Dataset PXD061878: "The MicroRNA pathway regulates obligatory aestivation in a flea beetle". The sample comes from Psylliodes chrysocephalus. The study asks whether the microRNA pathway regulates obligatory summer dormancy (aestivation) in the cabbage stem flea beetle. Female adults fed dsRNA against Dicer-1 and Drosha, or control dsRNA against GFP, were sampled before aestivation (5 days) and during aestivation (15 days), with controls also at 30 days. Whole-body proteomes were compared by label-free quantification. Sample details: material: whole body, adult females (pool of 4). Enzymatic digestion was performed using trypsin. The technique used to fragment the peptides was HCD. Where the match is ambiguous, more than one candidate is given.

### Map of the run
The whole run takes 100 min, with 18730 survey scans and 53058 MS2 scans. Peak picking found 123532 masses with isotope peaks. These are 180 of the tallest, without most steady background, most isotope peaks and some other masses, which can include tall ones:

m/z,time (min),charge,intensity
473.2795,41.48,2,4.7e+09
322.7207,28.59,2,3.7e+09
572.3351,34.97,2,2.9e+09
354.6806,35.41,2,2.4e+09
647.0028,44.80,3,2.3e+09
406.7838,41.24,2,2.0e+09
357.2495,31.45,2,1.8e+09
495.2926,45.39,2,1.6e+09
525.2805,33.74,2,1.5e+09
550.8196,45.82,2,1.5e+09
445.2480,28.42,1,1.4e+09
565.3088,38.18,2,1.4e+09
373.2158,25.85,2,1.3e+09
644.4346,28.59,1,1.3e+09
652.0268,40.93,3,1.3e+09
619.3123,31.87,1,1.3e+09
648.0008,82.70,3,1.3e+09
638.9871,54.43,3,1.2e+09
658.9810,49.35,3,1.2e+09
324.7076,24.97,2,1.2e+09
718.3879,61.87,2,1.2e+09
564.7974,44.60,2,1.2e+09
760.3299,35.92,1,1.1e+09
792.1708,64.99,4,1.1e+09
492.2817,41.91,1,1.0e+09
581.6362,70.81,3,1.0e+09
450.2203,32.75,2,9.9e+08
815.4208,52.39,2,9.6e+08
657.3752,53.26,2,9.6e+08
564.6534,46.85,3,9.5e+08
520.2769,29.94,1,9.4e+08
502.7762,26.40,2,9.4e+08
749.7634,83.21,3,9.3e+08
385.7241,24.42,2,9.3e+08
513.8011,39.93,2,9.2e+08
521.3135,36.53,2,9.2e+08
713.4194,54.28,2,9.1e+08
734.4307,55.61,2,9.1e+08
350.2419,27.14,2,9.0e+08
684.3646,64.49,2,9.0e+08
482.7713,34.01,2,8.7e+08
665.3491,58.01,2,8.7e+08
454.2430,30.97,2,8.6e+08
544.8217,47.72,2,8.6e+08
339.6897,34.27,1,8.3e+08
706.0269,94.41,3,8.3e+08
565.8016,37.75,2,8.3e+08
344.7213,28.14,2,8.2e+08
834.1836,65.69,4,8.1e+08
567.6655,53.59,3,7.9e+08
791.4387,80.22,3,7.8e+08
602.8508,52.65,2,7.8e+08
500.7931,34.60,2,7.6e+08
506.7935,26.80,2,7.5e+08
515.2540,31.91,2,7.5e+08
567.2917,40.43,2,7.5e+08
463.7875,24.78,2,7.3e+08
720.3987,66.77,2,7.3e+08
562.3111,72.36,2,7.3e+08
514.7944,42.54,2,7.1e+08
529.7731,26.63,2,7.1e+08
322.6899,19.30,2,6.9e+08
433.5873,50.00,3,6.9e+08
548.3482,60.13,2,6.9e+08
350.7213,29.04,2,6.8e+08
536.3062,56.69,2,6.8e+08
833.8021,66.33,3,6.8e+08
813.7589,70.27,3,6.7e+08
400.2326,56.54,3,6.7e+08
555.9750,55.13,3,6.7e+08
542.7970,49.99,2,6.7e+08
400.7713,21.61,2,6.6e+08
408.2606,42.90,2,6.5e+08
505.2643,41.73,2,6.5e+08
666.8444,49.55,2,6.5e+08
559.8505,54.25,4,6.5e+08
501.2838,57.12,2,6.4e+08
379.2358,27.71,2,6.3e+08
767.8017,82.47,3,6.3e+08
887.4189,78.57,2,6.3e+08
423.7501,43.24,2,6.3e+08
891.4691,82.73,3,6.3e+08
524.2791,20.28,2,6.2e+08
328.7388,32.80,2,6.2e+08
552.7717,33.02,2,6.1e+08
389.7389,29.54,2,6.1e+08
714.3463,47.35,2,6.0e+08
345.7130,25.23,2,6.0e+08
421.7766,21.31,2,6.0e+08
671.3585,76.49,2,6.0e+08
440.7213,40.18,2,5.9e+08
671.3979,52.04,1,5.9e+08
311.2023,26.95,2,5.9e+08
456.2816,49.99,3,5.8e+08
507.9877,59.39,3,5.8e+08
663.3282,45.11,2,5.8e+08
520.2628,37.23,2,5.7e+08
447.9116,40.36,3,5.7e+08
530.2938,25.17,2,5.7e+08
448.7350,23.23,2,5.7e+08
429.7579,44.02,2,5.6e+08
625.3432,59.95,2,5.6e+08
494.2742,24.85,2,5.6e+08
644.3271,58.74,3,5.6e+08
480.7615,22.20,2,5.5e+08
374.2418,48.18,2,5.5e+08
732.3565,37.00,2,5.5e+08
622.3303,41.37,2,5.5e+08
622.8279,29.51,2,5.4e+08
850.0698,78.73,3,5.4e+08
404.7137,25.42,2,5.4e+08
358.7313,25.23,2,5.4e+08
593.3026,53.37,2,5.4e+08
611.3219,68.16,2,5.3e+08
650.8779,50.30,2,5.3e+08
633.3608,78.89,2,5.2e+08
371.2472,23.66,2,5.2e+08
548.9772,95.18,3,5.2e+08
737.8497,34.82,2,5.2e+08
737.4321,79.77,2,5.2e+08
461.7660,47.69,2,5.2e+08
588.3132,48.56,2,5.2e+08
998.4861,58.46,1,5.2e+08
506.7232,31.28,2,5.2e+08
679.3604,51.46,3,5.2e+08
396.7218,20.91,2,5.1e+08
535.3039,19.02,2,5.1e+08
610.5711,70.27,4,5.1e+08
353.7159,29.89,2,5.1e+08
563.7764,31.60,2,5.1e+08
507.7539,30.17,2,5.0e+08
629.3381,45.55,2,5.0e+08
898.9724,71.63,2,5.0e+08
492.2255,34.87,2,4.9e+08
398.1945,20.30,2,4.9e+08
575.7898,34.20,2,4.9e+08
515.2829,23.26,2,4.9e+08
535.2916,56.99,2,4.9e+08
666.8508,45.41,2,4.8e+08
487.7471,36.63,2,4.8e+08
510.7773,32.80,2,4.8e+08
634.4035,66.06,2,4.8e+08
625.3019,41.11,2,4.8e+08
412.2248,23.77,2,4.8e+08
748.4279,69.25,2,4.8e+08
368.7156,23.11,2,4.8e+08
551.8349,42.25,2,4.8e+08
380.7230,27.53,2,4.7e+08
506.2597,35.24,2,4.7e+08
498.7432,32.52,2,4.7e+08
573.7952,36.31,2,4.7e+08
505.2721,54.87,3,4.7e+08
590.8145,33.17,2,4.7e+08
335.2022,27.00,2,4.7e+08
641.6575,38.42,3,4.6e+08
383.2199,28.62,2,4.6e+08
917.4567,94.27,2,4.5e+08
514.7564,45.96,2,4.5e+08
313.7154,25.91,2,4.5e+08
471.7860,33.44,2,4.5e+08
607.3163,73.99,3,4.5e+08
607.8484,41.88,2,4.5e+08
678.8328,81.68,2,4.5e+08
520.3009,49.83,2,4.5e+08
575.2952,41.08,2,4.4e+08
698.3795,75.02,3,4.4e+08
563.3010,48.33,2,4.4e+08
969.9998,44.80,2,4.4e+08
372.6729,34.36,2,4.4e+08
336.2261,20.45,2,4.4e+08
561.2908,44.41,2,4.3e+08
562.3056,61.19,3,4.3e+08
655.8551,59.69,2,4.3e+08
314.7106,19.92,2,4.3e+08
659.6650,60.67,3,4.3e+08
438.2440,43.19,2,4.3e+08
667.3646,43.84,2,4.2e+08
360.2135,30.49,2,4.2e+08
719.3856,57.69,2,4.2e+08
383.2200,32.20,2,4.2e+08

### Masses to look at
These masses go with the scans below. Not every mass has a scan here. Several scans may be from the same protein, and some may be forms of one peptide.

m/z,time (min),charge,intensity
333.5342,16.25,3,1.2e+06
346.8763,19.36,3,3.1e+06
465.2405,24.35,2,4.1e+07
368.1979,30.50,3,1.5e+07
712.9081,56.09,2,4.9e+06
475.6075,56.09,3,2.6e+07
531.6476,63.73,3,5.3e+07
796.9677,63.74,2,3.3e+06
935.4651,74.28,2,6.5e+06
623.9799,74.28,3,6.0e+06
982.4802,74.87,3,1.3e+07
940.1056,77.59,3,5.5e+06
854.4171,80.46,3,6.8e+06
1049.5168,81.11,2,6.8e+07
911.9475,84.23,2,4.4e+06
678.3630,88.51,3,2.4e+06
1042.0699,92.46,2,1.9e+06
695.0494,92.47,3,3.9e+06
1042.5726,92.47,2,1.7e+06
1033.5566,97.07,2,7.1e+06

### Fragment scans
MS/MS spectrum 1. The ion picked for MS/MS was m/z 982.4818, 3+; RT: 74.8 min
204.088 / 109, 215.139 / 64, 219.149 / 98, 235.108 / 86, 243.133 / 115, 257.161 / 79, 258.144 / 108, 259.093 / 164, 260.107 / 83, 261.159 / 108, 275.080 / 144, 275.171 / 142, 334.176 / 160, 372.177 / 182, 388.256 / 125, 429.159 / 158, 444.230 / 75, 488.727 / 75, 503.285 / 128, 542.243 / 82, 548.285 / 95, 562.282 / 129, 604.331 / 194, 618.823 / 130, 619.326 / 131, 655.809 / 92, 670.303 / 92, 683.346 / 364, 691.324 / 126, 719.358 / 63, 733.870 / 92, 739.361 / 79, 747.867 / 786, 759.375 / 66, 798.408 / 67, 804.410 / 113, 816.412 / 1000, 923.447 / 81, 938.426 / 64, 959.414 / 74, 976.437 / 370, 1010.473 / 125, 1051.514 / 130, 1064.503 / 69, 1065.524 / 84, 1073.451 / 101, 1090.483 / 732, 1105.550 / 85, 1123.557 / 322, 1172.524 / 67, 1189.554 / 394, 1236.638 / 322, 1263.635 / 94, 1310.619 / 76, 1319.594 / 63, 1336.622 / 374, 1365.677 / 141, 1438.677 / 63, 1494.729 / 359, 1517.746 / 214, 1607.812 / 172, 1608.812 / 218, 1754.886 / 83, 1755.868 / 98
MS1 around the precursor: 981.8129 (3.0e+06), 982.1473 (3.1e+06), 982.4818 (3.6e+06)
Assigned peaks: 215.139: int IE-28; 243.133: int IE; 257.161: y_2-18; 258.144: y_2-17; 259.093: int EE; 260.107: int MQ; 261.159: int IF; 275.080: int NC[Carbamidomethyl]; 275.171: y_2; 372.177: int IEE; 388.256: y_3; 429.159: int PDTD; 444.230: b_4; 488.727: y_8^2; 503.285: y_4; 542.243: int PDTDI; 562.282: b_10^2; 604.331: y_5; 618.823: b_11^2; 619.326: b_11^2+i; 670.303: int PDTDIQ; 683.346: b_12^2; 719.358: y_6; 739.361: b_13-17^2; 747.867: b_13^2; 804.410: b_14^2; 816.412: y_7; 923.447: b_8; 959.414: y_8-17; 976.437: y_8; 1010.473: b_9; 1073.451: y_9-17; 1090.483: y_9; 1105.550: b_10-18; 1123.557: b_10; 1172.524: y_10-17; 1189.554: y_10; 1236.638: b_11; 1319.594: y_11-17; 1336.622: y_11; 1365.677: b_12; 1494.729: b_13; 1607.812: b_14; 1608.812: b_14+i; 1754.886: b_15
Interpretation: LAMQLNDHSLIEEIFVNC[Carbamidomethyl]PDTDIQK selected as M+2 (secure)
Protein: 26S proteasome non-ATPase regulatory subunit 2 (PSYICH_LOCUS4281, A0A9P0CR93)

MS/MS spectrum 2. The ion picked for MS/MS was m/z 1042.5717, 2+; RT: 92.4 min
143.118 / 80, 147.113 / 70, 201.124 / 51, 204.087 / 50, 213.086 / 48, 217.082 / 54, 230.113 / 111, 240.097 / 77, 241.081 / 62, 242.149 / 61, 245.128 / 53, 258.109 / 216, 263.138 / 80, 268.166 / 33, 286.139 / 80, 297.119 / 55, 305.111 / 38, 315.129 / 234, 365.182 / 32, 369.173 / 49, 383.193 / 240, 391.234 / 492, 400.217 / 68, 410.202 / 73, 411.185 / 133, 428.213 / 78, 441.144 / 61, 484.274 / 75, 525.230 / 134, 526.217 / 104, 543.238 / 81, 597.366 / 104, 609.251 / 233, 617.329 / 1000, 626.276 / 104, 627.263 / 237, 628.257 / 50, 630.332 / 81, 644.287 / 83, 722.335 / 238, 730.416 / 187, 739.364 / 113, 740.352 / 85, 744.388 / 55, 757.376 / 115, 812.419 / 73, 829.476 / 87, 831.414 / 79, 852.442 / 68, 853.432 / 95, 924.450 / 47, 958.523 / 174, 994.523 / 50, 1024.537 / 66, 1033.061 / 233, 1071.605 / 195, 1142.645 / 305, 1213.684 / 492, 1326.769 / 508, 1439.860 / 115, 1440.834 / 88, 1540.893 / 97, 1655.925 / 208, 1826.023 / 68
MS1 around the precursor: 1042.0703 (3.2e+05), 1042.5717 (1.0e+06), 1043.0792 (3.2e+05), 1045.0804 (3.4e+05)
Assigned peaks: 147.113: y_1; 217.082: int DT; 230.113: a_2; 240.097: b_2-18; 241.081: b_2-17; 245.128: int PF; 258.109: b_2; 286.139: int GID; 297.119: b_3-18; 315.129: b_3; 391.234: y_3; 400.217: a_4; 410.202: b_4-18; 411.185: b_4-17; 428.213: b_4; 525.230: b_5-18; 526.217: b_5-17; 543.238: b_5; 617.329: y_5; 626.276: b_6-18; 627.263: b_6-17; 644.287: b_6; 730.416: y_6; 739.364: b_7-18; 740.352: b_7-17; 757.376: b_7; 829.476: y_7; 852.442: b_8-18; 853.432: b_8-17; 958.523: y_8; 994.523: b_10-18; 1033.061: parent-18^2; 1071.605: y_9; 1142.645: y_10; 1213.684: y_11; 1326.769: y_12; 1439.860: y_13; 1540.893: y_14; 1655.925: y_15; 1826.023: y_17
Interpretation: QEGIDTIIAALEVIPEPFK selected as M+1 (secure)
Protein: 26S proteasome non-ATPase regulatory subunit 2 (PSYICH_LOCUS4281, A0A9P0CR93)

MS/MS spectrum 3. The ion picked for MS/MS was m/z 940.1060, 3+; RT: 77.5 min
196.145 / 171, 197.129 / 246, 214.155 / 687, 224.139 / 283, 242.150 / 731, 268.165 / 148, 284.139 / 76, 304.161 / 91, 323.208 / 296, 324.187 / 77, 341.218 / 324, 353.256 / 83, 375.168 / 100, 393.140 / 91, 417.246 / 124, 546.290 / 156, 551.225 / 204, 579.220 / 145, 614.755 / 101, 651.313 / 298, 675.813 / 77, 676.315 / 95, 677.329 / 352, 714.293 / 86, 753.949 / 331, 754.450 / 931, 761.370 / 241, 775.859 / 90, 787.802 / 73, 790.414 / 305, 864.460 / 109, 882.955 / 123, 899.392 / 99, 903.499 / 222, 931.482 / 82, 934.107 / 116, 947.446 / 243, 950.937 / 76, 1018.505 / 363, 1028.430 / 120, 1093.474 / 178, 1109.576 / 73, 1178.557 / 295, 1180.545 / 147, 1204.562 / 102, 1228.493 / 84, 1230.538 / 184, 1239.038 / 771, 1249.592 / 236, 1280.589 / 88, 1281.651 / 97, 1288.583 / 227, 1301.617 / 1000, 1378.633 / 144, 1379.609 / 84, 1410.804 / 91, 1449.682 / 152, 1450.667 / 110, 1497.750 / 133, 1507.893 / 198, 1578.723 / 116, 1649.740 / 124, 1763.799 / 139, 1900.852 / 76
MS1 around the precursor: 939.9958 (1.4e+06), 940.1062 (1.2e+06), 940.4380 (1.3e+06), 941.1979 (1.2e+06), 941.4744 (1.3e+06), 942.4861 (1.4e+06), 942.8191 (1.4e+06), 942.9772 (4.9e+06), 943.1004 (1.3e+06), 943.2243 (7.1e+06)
Assigned peaks: 197.129: int VP; 214.155: a_2; 224.139: b_2-18; 242.150: b_2; 304.161: y_2; 323.208: b_3-18; 341.218: b_3; 375.168: int PYN; 417.246: y_3; 546.290: y_4; 675.813: b_12-18^2; 676.315: b_12-17^2; 677.329: y_5; 775.859: b_14-18^2; 790.414: y_6; 903.499: y_7; 934.107: parent-17^3; 950.937: y_16^2; 1178.557: y_9; 1230.538: y_21-17^2; 1239.038: y_21^2; 1249.592: y_10; 1288.583: y_22^2; 1378.633: y_11; 1449.682: y_12; 1578.723: y_13; 1649.740: y_14; 1763.799: y_15; 1900.852: y_16
Interpretation: QIVPYNMAHNAEAEAC[Carbamidomethyl]DLLMEIER selected as M+1 (secure)
Protein: 26S proteasome non-ATPase regulatory subunit 2 (PSYICH_LOCUS4281, A0A9P0CR93)

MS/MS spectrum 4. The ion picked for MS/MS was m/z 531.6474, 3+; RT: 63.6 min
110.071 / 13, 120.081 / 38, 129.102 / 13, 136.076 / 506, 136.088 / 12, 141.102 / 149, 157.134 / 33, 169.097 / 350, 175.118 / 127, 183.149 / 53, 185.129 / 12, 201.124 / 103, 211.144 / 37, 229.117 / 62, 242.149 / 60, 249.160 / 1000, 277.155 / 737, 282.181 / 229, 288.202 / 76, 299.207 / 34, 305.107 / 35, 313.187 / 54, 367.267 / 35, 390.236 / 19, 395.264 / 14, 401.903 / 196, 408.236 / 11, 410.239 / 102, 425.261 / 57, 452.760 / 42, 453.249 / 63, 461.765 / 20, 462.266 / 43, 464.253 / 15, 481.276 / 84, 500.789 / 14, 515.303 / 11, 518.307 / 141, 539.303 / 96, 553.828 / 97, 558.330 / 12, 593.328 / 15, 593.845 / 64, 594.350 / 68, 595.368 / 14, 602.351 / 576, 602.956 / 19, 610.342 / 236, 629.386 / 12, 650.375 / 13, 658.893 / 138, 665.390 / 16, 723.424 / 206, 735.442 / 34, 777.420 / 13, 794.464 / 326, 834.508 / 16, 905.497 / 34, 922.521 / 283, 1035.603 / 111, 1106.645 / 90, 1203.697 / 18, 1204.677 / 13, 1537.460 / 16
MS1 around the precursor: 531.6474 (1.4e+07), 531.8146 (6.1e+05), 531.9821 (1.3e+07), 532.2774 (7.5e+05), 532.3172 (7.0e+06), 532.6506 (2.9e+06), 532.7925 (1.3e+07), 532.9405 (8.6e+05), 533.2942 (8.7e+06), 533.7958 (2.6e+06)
Assigned peaks: 110.071: immonium H; 136.076: immonium Y; 141.102: int PA-28; 157.134: int AL-28; 169.097: int PA; 175.118: y_1; 183.149: int LP-28; 185.129: int AL; 211.144: int LP; 242.149: int LQ; 249.160: a_2; 277.155: b_2; 282.181: int LPA; 288.202: y_2; 313.187: int ALQ; 390.236: b_3; 395.264: int LPAL; 401.903: y_11^3; 408.236: y_3-17; 410.239: int PALQ; 425.261: y_3; 453.249: y_8-17^2; 461.765: y_8^2; 481.276: int PALQA; 518.307: y_9^2; 539.303: y_4; 553.828: y_10^2; 558.330: b_5; 602.351: y_11^2; 610.342: y_5; 650.375: y_12-17^2; 658.893: y_12^2; 723.424: y_6; 794.464: y_7; 905.497: y_8-17; 922.521: y_8; 1035.603: y_9; 1106.645: y_10; 1203.697: y_11
Interpretation: LYLPALQALANHIR (secure)
Protein: 26S proteasome non-ATPase regulatory subunit 2 (PSYICH_LOCUS4281, A0A9P0CR93)

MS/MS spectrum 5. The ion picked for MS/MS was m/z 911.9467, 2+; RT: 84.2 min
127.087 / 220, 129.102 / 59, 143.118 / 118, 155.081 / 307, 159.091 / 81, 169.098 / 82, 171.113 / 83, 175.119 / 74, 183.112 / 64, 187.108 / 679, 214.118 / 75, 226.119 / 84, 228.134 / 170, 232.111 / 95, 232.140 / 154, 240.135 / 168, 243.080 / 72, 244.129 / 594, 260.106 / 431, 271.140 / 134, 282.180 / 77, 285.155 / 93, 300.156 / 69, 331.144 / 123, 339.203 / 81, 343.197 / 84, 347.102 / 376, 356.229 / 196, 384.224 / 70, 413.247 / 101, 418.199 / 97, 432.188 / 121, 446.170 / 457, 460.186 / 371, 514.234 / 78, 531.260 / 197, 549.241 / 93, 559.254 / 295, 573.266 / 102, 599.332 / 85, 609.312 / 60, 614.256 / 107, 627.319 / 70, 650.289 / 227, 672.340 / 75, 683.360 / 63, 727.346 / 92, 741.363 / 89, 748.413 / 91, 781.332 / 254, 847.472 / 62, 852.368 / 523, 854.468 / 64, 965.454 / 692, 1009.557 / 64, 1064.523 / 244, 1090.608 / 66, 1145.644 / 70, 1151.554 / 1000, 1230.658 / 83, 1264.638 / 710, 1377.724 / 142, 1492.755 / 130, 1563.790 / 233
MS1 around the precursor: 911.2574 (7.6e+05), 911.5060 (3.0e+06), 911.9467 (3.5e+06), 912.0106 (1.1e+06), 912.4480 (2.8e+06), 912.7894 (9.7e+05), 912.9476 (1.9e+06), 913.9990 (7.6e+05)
Assigned peaks: 169.098: int SV-18; 175.119: y_1; 187.108: int SV; 232.111: a_2; 232.140: y_2; 260.106: b_2; 300.156: int ADI; 331.144: b_3; 347.102: int C[Carbamidomethyl]AD; 446.170: b_4; 460.186: int C[Carbamidomethyl]ADI; 531.260: a_5; 549.241: y_5; 559.254: b_5; 650.289: y_6; 672.340: b_6; 741.363: b_7-18; 781.332: y_7; 852.368: y_8; 965.454: y_9; 1064.523: y_10; 1151.554: y_11; 1264.638: y_12; 1377.724: y_13; 1492.755: y_14; 1563.790: y_15
Interpretation: VC[Carbamidomethyl]ADIISVLAMTMGEGR (secure)
Protein: 26S proteasome non-ATPase regulatory subunit 2 (PSYICH_LOCUS4281, A0A9P0CR93)

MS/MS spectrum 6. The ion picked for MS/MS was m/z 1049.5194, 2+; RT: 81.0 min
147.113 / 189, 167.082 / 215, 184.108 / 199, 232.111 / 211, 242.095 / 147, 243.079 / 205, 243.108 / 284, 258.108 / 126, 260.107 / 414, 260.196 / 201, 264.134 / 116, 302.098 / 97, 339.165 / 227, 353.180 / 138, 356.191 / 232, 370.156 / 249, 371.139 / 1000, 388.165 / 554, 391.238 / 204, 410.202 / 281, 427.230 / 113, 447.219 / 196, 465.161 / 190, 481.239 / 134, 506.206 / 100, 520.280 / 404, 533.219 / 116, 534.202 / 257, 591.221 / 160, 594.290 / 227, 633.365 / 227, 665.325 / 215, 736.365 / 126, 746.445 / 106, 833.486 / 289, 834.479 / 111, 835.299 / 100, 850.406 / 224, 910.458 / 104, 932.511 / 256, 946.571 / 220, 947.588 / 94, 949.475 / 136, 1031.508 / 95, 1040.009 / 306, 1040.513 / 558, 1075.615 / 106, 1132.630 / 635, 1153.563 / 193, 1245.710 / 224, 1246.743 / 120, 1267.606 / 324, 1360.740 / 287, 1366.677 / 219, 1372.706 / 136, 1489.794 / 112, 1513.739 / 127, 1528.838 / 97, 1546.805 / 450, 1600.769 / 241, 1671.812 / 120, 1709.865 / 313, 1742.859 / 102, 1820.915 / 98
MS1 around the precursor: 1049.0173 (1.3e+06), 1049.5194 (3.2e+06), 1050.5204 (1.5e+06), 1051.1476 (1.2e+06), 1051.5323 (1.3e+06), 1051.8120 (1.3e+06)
Assigned peaks: 147.113: y_1; 243.108: b_2; 339.165: b_3-17; 356.191: b_3; 410.202: b_4-17; 427.230: b_4; 447.219: y_4; 481.239: b_5-17; 594.290: y_5; 665.325: y_6; 736.365: y_7; 850.406: y_8; 949.475: y_9; 1040.513: parent-18^2; 1153.563: y_11; 1267.606: y_12; 1366.677: y_13; 1513.739: y_14; 1600.769: y_15; 1671.812: y_16; 1742.859: y_17
Interpretation: QNLAASFVNGFVNAAFGQDK (secure)
Protein: 26S proteasome non-ATPase regulatory subunit 2 (PSYICH_LOCUS4281, A0A9P0CR93)
Likely co-fragmented peptide: QMQYGEDLGELSLIEMLK (2+, m/z 1049.02): 260.107: b_2; 260.196: y_2; 388.165: b_3; 391.238: y_3; 520.280: y_4; 633.365: y_5; 746.445: y_6; 1132.630: y_10; 1245.710: y_11; 1360.740: y_12; 1546.805: y_14; 1709.865: y_15

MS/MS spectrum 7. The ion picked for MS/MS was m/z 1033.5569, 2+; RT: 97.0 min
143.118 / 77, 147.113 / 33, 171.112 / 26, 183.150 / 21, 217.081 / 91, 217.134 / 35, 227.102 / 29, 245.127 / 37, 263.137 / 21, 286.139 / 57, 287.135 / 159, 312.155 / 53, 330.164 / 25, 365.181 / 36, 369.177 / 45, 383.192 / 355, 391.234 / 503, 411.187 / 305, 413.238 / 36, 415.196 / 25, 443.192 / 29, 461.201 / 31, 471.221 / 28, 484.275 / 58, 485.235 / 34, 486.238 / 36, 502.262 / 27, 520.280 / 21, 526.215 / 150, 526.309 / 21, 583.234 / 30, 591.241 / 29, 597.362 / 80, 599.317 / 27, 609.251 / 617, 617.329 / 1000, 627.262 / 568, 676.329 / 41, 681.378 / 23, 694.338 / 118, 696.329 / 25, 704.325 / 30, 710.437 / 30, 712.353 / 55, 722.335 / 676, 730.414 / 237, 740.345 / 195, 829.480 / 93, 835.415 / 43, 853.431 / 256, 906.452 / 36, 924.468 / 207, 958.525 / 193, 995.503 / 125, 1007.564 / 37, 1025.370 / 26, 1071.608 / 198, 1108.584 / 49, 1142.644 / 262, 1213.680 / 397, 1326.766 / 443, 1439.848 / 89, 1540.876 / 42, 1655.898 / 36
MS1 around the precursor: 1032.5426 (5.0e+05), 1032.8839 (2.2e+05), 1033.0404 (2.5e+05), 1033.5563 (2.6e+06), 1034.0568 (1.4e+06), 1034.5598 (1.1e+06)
Assigned peaks: 143.118: int GI-28; 147.113: y_1; 171.112: int GI; 217.081: int DT; 217.134: int PF-28; 227.102: int PE; 245.127: int PF; 286.139: int GID; 312.155: int IDT-18; 330.164: int IDT; 383.192: a_4; 391.234: y_3; 411.187: b_4; 413.238: int ALEV; 471.221: int PEPF; 502.262: y_4-18; 520.280: y_4; 526.215: b_5; 599.317: y_5-18; 609.251: b_6-18; 617.329: y_5; 627.262: b_6; 712.353: a_7; 722.335: b_7-18; 730.414: y_6; 740.345: b_7; 829.480: y_7; 835.415: b_8-18; 853.431: b_8; 906.452: b_9-18; 924.468: b_9; 958.525: y_8; 995.503: b_10; 1071.608: y_9; 1108.584: b_11; 1142.644: y_10; 1213.680: y_11; 1326.766: y_12; 1439.848: y_13
Interpretation: [Gln->pyro-Glu]-QEGIDTIIAALEVIPEPFK (secure)
Protein: 26S proteasome non-ATPase regulatory subunit 2 (PSYICH_LOCUS4281, A0A9P0CR93)

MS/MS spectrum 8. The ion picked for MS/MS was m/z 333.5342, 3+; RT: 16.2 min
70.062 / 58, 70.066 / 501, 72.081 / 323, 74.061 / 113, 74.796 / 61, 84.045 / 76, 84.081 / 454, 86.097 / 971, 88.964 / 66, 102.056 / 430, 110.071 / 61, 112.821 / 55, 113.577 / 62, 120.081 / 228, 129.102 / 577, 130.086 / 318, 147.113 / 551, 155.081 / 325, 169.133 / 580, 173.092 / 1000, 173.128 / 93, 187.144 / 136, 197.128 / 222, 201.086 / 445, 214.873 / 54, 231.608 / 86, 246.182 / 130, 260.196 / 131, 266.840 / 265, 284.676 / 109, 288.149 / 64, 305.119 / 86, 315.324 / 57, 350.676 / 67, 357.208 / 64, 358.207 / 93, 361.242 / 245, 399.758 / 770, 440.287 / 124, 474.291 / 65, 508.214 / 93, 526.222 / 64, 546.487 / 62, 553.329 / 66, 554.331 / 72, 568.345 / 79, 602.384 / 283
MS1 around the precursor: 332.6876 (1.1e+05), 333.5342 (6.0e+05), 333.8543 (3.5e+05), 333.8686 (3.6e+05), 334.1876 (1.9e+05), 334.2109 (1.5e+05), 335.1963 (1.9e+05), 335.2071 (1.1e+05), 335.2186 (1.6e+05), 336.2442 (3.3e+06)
Assigned peaks: 70.066: immonium P; 72.081: immonium V; 74.061: y_1^2; 84.045: immonium E-18; 84.081: immonium K-17; 102.056: immonium E; 129.102: y_1-18; 130.086: y_1-17; 147.113: y_1; 169.133: int PV-28; 173.092: a_2; 197.128: int PV; 201.086: b_2; 246.182: y_2; 266.840: y_7^3; 357.208: y_3-18; 399.758: y_7^2; 474.291: y_4; 602.384: y_5
Interpretation: AEPVKVEVK (favoured)
Protein: 26S proteasome non-ATPase regulatory subunit 2 (PSYICH_LOCUS4281, A0A9P0CR93), if the peptide is right

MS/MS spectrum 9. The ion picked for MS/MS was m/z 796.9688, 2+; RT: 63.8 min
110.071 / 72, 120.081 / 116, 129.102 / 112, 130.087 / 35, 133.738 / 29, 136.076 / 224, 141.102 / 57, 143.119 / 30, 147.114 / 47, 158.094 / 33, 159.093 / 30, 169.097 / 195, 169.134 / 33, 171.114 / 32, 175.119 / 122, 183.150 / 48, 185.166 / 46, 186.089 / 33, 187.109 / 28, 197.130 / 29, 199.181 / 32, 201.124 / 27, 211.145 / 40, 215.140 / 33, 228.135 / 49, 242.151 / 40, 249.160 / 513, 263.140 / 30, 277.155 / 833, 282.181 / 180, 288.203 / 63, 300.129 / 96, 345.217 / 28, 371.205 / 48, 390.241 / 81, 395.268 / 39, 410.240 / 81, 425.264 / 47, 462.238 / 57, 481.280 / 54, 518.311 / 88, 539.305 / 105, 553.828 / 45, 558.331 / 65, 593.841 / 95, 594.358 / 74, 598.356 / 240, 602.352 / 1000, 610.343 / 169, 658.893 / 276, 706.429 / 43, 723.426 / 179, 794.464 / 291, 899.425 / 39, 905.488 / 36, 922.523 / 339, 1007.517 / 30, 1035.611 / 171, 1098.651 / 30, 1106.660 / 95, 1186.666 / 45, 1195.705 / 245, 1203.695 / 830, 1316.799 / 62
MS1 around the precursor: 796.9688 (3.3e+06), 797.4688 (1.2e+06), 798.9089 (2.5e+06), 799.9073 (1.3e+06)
The same neutral mass as scan 4, at another charge and at about the same time. Recurring here: that scan's y_7, y_8, y_9, y_9^2, y_10^2, y_11, y_11^2 and y_12^2.
Assigned peaks: 110.071: immonium H; 136.076: immonium Y; 141.102: int PA-28; 158.094: y_1-17; 169.097: int PA; 175.119: y_1; 183.150: int LP-28; 186.089: int AN; 211.145: int LP; 242.151: int LQ; 249.160: a_2; 277.155: b_2; 282.181: int LPA; 288.203: y_2; 390.241: b_3; 395.268: int LPAL; 410.240: int PALQ; 425.264: y_3; 481.280: int PALQA; 518.311: y_9^2; 539.305: y_4; 553.828: y_10^2; 558.331: b_5; 593.841: y_11-17^2; 594.358: int PALQAL; 602.352: y_11^2; 610.343: y_5; 658.893: y_12^2; 723.426: y_6; 794.464: y_7; 905.488: y_8-17; 922.523: y_8; 1035.611: y_9; 1186.666: y_11-17; 1203.695: y_11; 1316.799: y_12
Interpretation: LYLPALQALANHIR (secure)
Protein: 26S proteasome non-ATPase regulatory subunit 2 (PSYICH_LOCUS4281, A0A9P0CR93)

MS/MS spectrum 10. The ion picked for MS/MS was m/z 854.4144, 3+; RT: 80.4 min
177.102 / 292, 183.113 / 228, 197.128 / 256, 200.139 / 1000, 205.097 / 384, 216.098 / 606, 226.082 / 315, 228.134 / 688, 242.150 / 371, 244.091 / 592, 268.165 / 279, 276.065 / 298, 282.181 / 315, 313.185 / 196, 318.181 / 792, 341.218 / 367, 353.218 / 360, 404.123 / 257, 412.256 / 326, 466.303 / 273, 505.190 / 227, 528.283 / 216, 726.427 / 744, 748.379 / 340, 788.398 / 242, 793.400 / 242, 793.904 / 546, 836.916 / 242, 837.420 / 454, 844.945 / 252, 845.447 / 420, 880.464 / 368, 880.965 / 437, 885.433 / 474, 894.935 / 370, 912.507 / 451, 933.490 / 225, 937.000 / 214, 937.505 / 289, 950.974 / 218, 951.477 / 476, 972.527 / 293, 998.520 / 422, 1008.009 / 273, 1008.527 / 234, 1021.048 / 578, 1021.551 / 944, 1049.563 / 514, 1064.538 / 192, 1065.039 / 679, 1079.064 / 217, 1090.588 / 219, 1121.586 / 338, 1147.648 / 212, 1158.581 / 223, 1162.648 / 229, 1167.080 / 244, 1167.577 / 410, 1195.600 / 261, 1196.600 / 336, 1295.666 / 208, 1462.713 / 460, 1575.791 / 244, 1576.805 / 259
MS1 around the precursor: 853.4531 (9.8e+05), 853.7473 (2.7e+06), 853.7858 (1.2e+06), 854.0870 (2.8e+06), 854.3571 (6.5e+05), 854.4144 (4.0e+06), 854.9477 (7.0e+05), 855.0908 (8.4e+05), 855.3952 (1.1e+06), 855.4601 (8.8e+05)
Assigned peaks: 216.098: a_2; 226.082: b_2-18; 244.091: b_2; 282.181: int PAL; 353.218: int PALA; 404.123: b_3; 466.303: int PALAL; 748.379: y_6; 788.398: y_13^2; 844.945: y_14^2; 845.447: y_14^2+i; 880.464: y_15^2; 880.965: y_15^2+i; 885.433: y_7; 937.000: y_16^2; 937.505: y_16^2+i; 972.527: y_17^2; 998.520: y_8; 1021.048: y_18^2; 1021.551: y_18^2+i; 1158.581: y_20^2; 1462.713: y_12; 1575.791: y_13; 1576.805: y_13+i
Interpretation: NEC[Carbamidomethyl]DPALALLSDYVLHNTNIMR selected as M+2 (secure)
Protein: 26S proteasome non-ATPase regulatory subunit 2 (PSYICH_LOCUS4281, A0A9P0CR93)

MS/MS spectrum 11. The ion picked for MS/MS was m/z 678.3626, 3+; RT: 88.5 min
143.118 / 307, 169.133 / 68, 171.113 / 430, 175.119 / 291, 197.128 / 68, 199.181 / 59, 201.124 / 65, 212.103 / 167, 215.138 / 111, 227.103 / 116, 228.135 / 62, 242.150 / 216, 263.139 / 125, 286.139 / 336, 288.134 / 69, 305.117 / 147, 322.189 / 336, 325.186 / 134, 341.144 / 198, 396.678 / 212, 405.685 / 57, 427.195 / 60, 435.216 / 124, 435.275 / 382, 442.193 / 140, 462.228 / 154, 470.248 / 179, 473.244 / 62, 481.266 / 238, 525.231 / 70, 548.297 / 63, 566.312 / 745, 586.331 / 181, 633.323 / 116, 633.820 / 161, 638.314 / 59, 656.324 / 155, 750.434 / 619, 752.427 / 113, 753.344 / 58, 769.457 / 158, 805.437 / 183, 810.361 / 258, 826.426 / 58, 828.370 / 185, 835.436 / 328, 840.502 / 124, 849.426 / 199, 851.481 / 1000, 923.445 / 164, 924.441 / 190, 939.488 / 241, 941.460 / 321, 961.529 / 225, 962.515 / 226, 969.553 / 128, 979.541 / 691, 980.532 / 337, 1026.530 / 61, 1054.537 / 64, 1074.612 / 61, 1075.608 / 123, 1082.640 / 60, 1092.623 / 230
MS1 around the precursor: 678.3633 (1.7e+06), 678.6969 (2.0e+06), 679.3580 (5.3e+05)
Assigned peaks: 143.118: a_2; 171.113: b_2; 175.119: y_1; 197.128: int TL-18; 215.138: int TL; 227.103: int PE; 242.150: int LQ; 286.139: b_3; 322.189: y_2; 341.144: int PEN; 435.275: y_3; 442.193: int PENT; 481.266: y_8-18^2; 548.297: y_4-18; 566.312: y_4; 656.324: int PENTTL; 750.434: y_6; 752.427: y_13-18^2; 810.361: b_8-18; 828.370: b_8; 851.481: y_7; 923.445: b_9-18; 924.441: b_9-17; 941.460: b_9; 961.529: y_8-18; 962.515: y_8-17; 979.541: y_8; 1054.537: b_10; 1074.612: y_9-18; 1075.608: y_9-17; 1092.623: y_9
Interpretation: VADPENTTLLQTALMLFR (secure)
Protein: 26S proteasome non-ATPase regulatory subunit 2 (PSYICH_LOCUS4281, A0A9P0CR93)

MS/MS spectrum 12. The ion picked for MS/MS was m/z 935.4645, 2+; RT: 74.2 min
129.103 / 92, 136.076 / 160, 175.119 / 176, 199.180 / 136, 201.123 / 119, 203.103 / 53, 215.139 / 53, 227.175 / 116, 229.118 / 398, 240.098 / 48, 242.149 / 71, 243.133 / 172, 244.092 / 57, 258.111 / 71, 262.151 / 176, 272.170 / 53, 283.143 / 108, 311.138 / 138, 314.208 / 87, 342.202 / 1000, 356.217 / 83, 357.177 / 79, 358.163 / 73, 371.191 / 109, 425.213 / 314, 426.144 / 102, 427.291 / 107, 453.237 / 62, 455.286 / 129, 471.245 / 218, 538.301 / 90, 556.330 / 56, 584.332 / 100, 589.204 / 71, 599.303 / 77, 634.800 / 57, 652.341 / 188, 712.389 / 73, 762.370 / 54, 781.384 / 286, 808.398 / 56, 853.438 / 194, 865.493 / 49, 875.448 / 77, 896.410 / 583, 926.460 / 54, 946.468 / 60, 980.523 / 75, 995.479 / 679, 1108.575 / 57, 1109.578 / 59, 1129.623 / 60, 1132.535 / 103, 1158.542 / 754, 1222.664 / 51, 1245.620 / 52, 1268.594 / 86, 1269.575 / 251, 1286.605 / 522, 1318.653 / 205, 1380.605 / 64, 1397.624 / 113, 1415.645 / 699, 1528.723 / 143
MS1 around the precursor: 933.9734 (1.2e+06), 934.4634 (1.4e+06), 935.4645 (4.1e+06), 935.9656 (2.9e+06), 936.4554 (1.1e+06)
Assigned peaks: 136.076: immonium Y; 175.119: y_1; 199.180: int LL-28; 201.123: a_2; 215.139: int LE-28; 227.175: int LL; 229.118: b_2; 240.098: int EQ-18; 243.133: int LE; 244.092: int EN; 258.111: int EQ; 262.151: y_2; 314.208: a_3; 342.202: b_3; 356.217: int LLE; 357.177: int ENI; 371.191: int LEQ; 425.213: y_3; 427.291: a_4; 455.286: b_4; 471.245: int DLLE; 538.301: y_4; 584.332: b_5; 634.800: y_10-18^2; 652.341: y_5; 712.389: b_6; 781.384: y_6; 875.448: b_7; 896.410: y_7; 926.460: parent-18^2; 995.479: y_8; 1158.542: y_9; 1268.594: y_10-18; 1269.575: y_10-17; 1286.605: y_10; 1397.624: y_11-18; 1415.645: y_11; 1528.723: y_12
Interpretation: LDLLEQYVDENIYSR (secure)
Protein: 26S proteasome non-ATPase regulatory subunit 2 (PSYICH_LOCUS4281, A0A9P0CR93)

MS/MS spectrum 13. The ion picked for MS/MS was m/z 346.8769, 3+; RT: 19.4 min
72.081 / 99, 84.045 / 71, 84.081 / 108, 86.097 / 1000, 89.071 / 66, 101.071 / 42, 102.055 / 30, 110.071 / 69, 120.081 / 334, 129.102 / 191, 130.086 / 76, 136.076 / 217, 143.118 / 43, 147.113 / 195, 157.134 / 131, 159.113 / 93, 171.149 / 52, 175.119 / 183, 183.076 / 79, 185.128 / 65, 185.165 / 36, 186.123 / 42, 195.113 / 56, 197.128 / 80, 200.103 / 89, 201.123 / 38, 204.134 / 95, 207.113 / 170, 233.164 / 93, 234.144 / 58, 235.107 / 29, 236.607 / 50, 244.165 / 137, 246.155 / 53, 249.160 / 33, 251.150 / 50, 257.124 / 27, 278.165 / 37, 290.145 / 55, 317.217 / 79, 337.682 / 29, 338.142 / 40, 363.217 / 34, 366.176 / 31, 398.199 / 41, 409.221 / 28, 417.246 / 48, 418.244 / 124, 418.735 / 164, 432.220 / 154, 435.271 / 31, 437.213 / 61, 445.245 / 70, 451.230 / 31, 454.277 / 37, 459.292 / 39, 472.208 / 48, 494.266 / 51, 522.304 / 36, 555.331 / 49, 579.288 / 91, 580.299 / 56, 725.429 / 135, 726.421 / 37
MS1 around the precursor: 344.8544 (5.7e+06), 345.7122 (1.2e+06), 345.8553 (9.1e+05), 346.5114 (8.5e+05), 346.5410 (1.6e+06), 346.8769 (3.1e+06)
Assigned peaks: 84.045: immonium Q-17; 84.081: immonium K-17; 86.097: immonium L/I; 101.071: immonium Q; 110.071: immonium H; 129.102: y_1-18; 130.086: y_1-17; 147.113: y_1; 157.134: a_2; 159.113: y_3^2; 185.128: b_2; 186.123: y_2-18; 200.103: int AQ; 204.134: y_2; 251.150: int HL; 257.124: int AQG; 278.165: y_5^2; 317.217: y_3; 363.217: y_7^2; 409.221: int GLTH; 418.244: y_8-18^2; 418.735: y_8-17^2; 454.277: y_4; 725.429: y_7
Interpretation: IAQGLTHLGK selected as M+1 (secure)
Protein: 26S proteasome non-ATPase regulatory subunit 2 (PSYICH_LOCUS4281, A0A9P0CR93)

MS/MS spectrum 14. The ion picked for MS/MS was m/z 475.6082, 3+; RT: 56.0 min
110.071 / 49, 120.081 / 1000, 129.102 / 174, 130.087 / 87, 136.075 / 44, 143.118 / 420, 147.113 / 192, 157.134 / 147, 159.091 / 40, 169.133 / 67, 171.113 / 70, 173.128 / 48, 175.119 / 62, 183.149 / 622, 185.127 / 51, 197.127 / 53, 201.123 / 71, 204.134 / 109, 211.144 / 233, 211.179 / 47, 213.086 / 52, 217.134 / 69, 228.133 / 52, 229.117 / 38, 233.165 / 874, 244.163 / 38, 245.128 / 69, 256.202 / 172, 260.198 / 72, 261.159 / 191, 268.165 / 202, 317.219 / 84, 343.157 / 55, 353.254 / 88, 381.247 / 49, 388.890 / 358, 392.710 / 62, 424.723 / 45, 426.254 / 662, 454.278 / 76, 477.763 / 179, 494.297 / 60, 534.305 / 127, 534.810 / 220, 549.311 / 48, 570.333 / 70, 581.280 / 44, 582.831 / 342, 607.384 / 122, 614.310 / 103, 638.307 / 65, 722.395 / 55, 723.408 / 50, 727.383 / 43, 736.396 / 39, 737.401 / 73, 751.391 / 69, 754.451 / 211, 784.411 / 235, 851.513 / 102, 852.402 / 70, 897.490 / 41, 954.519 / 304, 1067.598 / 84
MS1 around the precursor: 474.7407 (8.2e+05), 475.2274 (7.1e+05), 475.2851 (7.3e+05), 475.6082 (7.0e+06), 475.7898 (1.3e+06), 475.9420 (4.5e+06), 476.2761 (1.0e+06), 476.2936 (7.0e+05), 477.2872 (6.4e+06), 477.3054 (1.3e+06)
Assigned peaks: 110.071: immonium H; 120.081: immonium F; 129.102: y_1-18; 130.087: y_1-17; 143.118: int LG-28; 147.113: y_1; 171.113: int LG; 183.149: int LP-28; 204.134: y_2; 211.144: int LP; 228.133: int GLG; 233.165: a_2; 261.159: b_2; 268.165: int PLG; 317.219: y_3; 381.247: int LPLG; 388.890: y_11^3; 392.710: y_7^2; 454.278: y_4; 477.763: y_9^2; 534.305: y_10^2; 582.831: y_11^2; 614.310: y_5; 727.383: y_6; 784.411: y_7; 897.490: y_8; 954.519: y_9; 1067.598: y_10
Interpretation: FLPLGLGLC[Carbamidomethyl]HLGK (secure)
Protein: 26S proteasome non-ATPase regulatory subunit 2 (PSYICH_LOCUS4281, A0A9P0CR93)

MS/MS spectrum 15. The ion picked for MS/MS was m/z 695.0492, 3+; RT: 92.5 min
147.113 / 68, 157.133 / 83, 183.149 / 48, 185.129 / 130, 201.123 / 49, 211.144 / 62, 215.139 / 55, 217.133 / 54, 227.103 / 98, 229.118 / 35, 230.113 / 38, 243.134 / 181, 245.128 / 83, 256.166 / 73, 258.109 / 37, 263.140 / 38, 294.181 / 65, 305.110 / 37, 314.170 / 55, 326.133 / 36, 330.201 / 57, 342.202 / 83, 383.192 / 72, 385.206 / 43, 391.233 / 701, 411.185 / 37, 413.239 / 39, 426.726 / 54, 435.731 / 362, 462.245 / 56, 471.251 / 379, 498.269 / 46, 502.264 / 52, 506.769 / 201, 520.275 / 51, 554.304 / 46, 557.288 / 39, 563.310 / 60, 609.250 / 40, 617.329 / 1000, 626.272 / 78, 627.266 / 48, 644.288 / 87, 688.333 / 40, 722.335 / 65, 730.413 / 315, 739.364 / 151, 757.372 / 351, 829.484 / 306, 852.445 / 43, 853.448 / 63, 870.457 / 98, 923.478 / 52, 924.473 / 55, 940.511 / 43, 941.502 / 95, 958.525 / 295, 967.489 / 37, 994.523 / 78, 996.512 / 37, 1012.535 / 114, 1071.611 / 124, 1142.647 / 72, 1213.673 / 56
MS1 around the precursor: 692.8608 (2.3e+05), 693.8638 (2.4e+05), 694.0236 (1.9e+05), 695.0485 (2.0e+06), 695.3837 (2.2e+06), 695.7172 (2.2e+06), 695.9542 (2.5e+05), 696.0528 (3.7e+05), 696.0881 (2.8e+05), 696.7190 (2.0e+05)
Compared with scan 7, this peptide measures about 17.03 Da heavier. Recurring here: that scan's y_4, y_5, y_6, y_7, y_8, y_9, y_10 and y_11. Shifted by that mass: that scan's b_6 to 644.288, b_7 to 757.372, b_8 to 870.457, b_9 to 941.502, b_10 to 1012.535.
Assigned peaks: 147.113: y_1; 157.133: int IA-28; 183.149: int IP-28; 185.129: int IA; 201.123: int ID-28; 211.144: int IP; 215.139: int TI; 217.133: int PF-28; 227.103: int PE; 229.118: int ID; 230.113: a_2; 243.134: int LE; 245.128: int PF; 256.166: int IAA; 258.109: b_2; 294.181: y_2; 314.170: int ALE; 342.202: int LEV; 385.206: int AALE; 391.233: y_3; 411.185: b_4-17; 413.239: int ALEV; 471.251: y_8-17^2; 502.264: y_4-18; 520.275: y_4; 563.310: y_10-17^2; 617.329: y_5; 626.272: b_6-18; 627.266: b_6-17; 644.288: b_6; 730.413: y_6; 739.364: b_7-18; 757.372: b_7; 829.484: y_7; 852.445: b_8-18; 870.457: b_8; 923.478: b_9-18; 924.473: b_9-17; 940.511: y_8-18; 941.502: b_9; 958.525: y_8; 994.523: b_10-18; 1012.535: b_10; 1071.611: y_9; 1142.647: y_10; 1213.673: y_11
Interpretation: QEGIDTIIAALEVIPEPFK (secure)
Protein: 26S proteasome non-ATPase regulatory subunit 2 (PSYICH_LOCUS4281, A0A9P0CR93)

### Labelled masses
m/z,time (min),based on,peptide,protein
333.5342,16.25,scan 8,AEPVKVEVK (uncertain),"26S proteasome non-ATPase regulatory subunit 2 (A0A9P0CR93), if the peptide is right"
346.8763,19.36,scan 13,IAQGLTHLGK selected as M+1,26S proteasome non-ATPase regulatory subunit 2 (A0A9P0CR93)
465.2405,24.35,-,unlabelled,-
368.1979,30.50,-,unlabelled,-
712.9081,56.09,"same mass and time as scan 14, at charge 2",FLPLGLGLC[Carbamidomethyl]HLGK,26S proteasome non-ATPase regulatory subunit 2 (A0A9P0CR93)
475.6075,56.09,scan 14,FLPLGLGLC[Carbamidomethyl]HLGK,26S proteasome non-ATPase regulatory subunit 2 (A0A9P0CR93)
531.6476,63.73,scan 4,LYLPALQALANHIR,26S proteasome non-ATPase regulatory subunit 2 (A0A9P0CR93)
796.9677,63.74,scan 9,LYLPALQALANHIR,26S proteasome non-ATPase regulatory subunit 2 (A0A9P0CR93)
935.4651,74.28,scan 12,LDLLEQYVDENIYSR,26S proteasome non-ATPase regulatory subunit 2 (A0A9P0CR93)
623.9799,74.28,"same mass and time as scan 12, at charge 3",LDLLEQYVDENIYSR,26S proteasome non-ATPase regulatory subunit 2 (A0A9P0CR93)
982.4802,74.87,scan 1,LAMQLNDHSLIEEIFVNC[Carbamidomethyl]PDTDIQK selected as M+2,26S proteasome non-ATPase regulatory subunit 2 (A0A9P0CR93)
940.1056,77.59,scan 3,QIVPYNMAHNAEAEAC[Carbamidomethyl]DLLMEIER selected as M+1,26S proteasome non-ATPase regulatory subunit 2 (A0A9P0CR93)
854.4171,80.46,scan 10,NEC[Carbamidomethyl]DPALALLSDYVLHNTNIMR selected as M+2,26S proteasome non-ATPase regulatory subunit 2 (A0A9P0CR93)
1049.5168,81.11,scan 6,QNLAASFVNGFVNAAFGQDK,26S proteasome non-ATPase regulatory subunit 2 (A0A9P0CR93)
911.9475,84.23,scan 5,VC[Carbamidomethyl]ADIISVLAMTMGEGR,26S proteasome non-ATPase regulatory subunit 2 (A0A9P0CR93)
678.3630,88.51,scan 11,VADPENTTLLQTALMLFR,26S proteasome non-ATPase regulatory subunit 2 (A0A9P0CR93)
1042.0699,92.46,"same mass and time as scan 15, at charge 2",QEGIDTIIAALEVIPEPFK,26S proteasome non-ATPase regulatory subunit 2 (A0A9P0CR93)
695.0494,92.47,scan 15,QEGIDTIIAALEVIPEPFK,26S proteasome non-ATPase regulatory subunit 2 (A0A9P0CR93)
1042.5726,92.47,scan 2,QEGIDTIIAALEVIPEPFK selected as M+1,26S proteasome non-ATPase regulatory subunit 2 (A0A9P0CR93)
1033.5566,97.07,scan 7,[Gln->pyro-Glu]-QEGIDTIIAALEVIPEPFK,26S proteasome non-ATPase regulatory subunit 2 (A0A9P0CR93)

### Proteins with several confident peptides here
- Scans 1, 2, 3, 4, 5, 6, 7, 9, 10, 11, 12, 13, 14 and 15: 11 peptides of 26S proteasome non-ATPase regulatory subunit 2 (PSYICH_LOCUS4281, A0A9P0CR93). These scans cover residues 52-65, 103-119, 173-211, 223-240, 251-275, 353-372, 440-461, 540-571 and 746-755 of its 890 residues. Scan 8 may belong here too.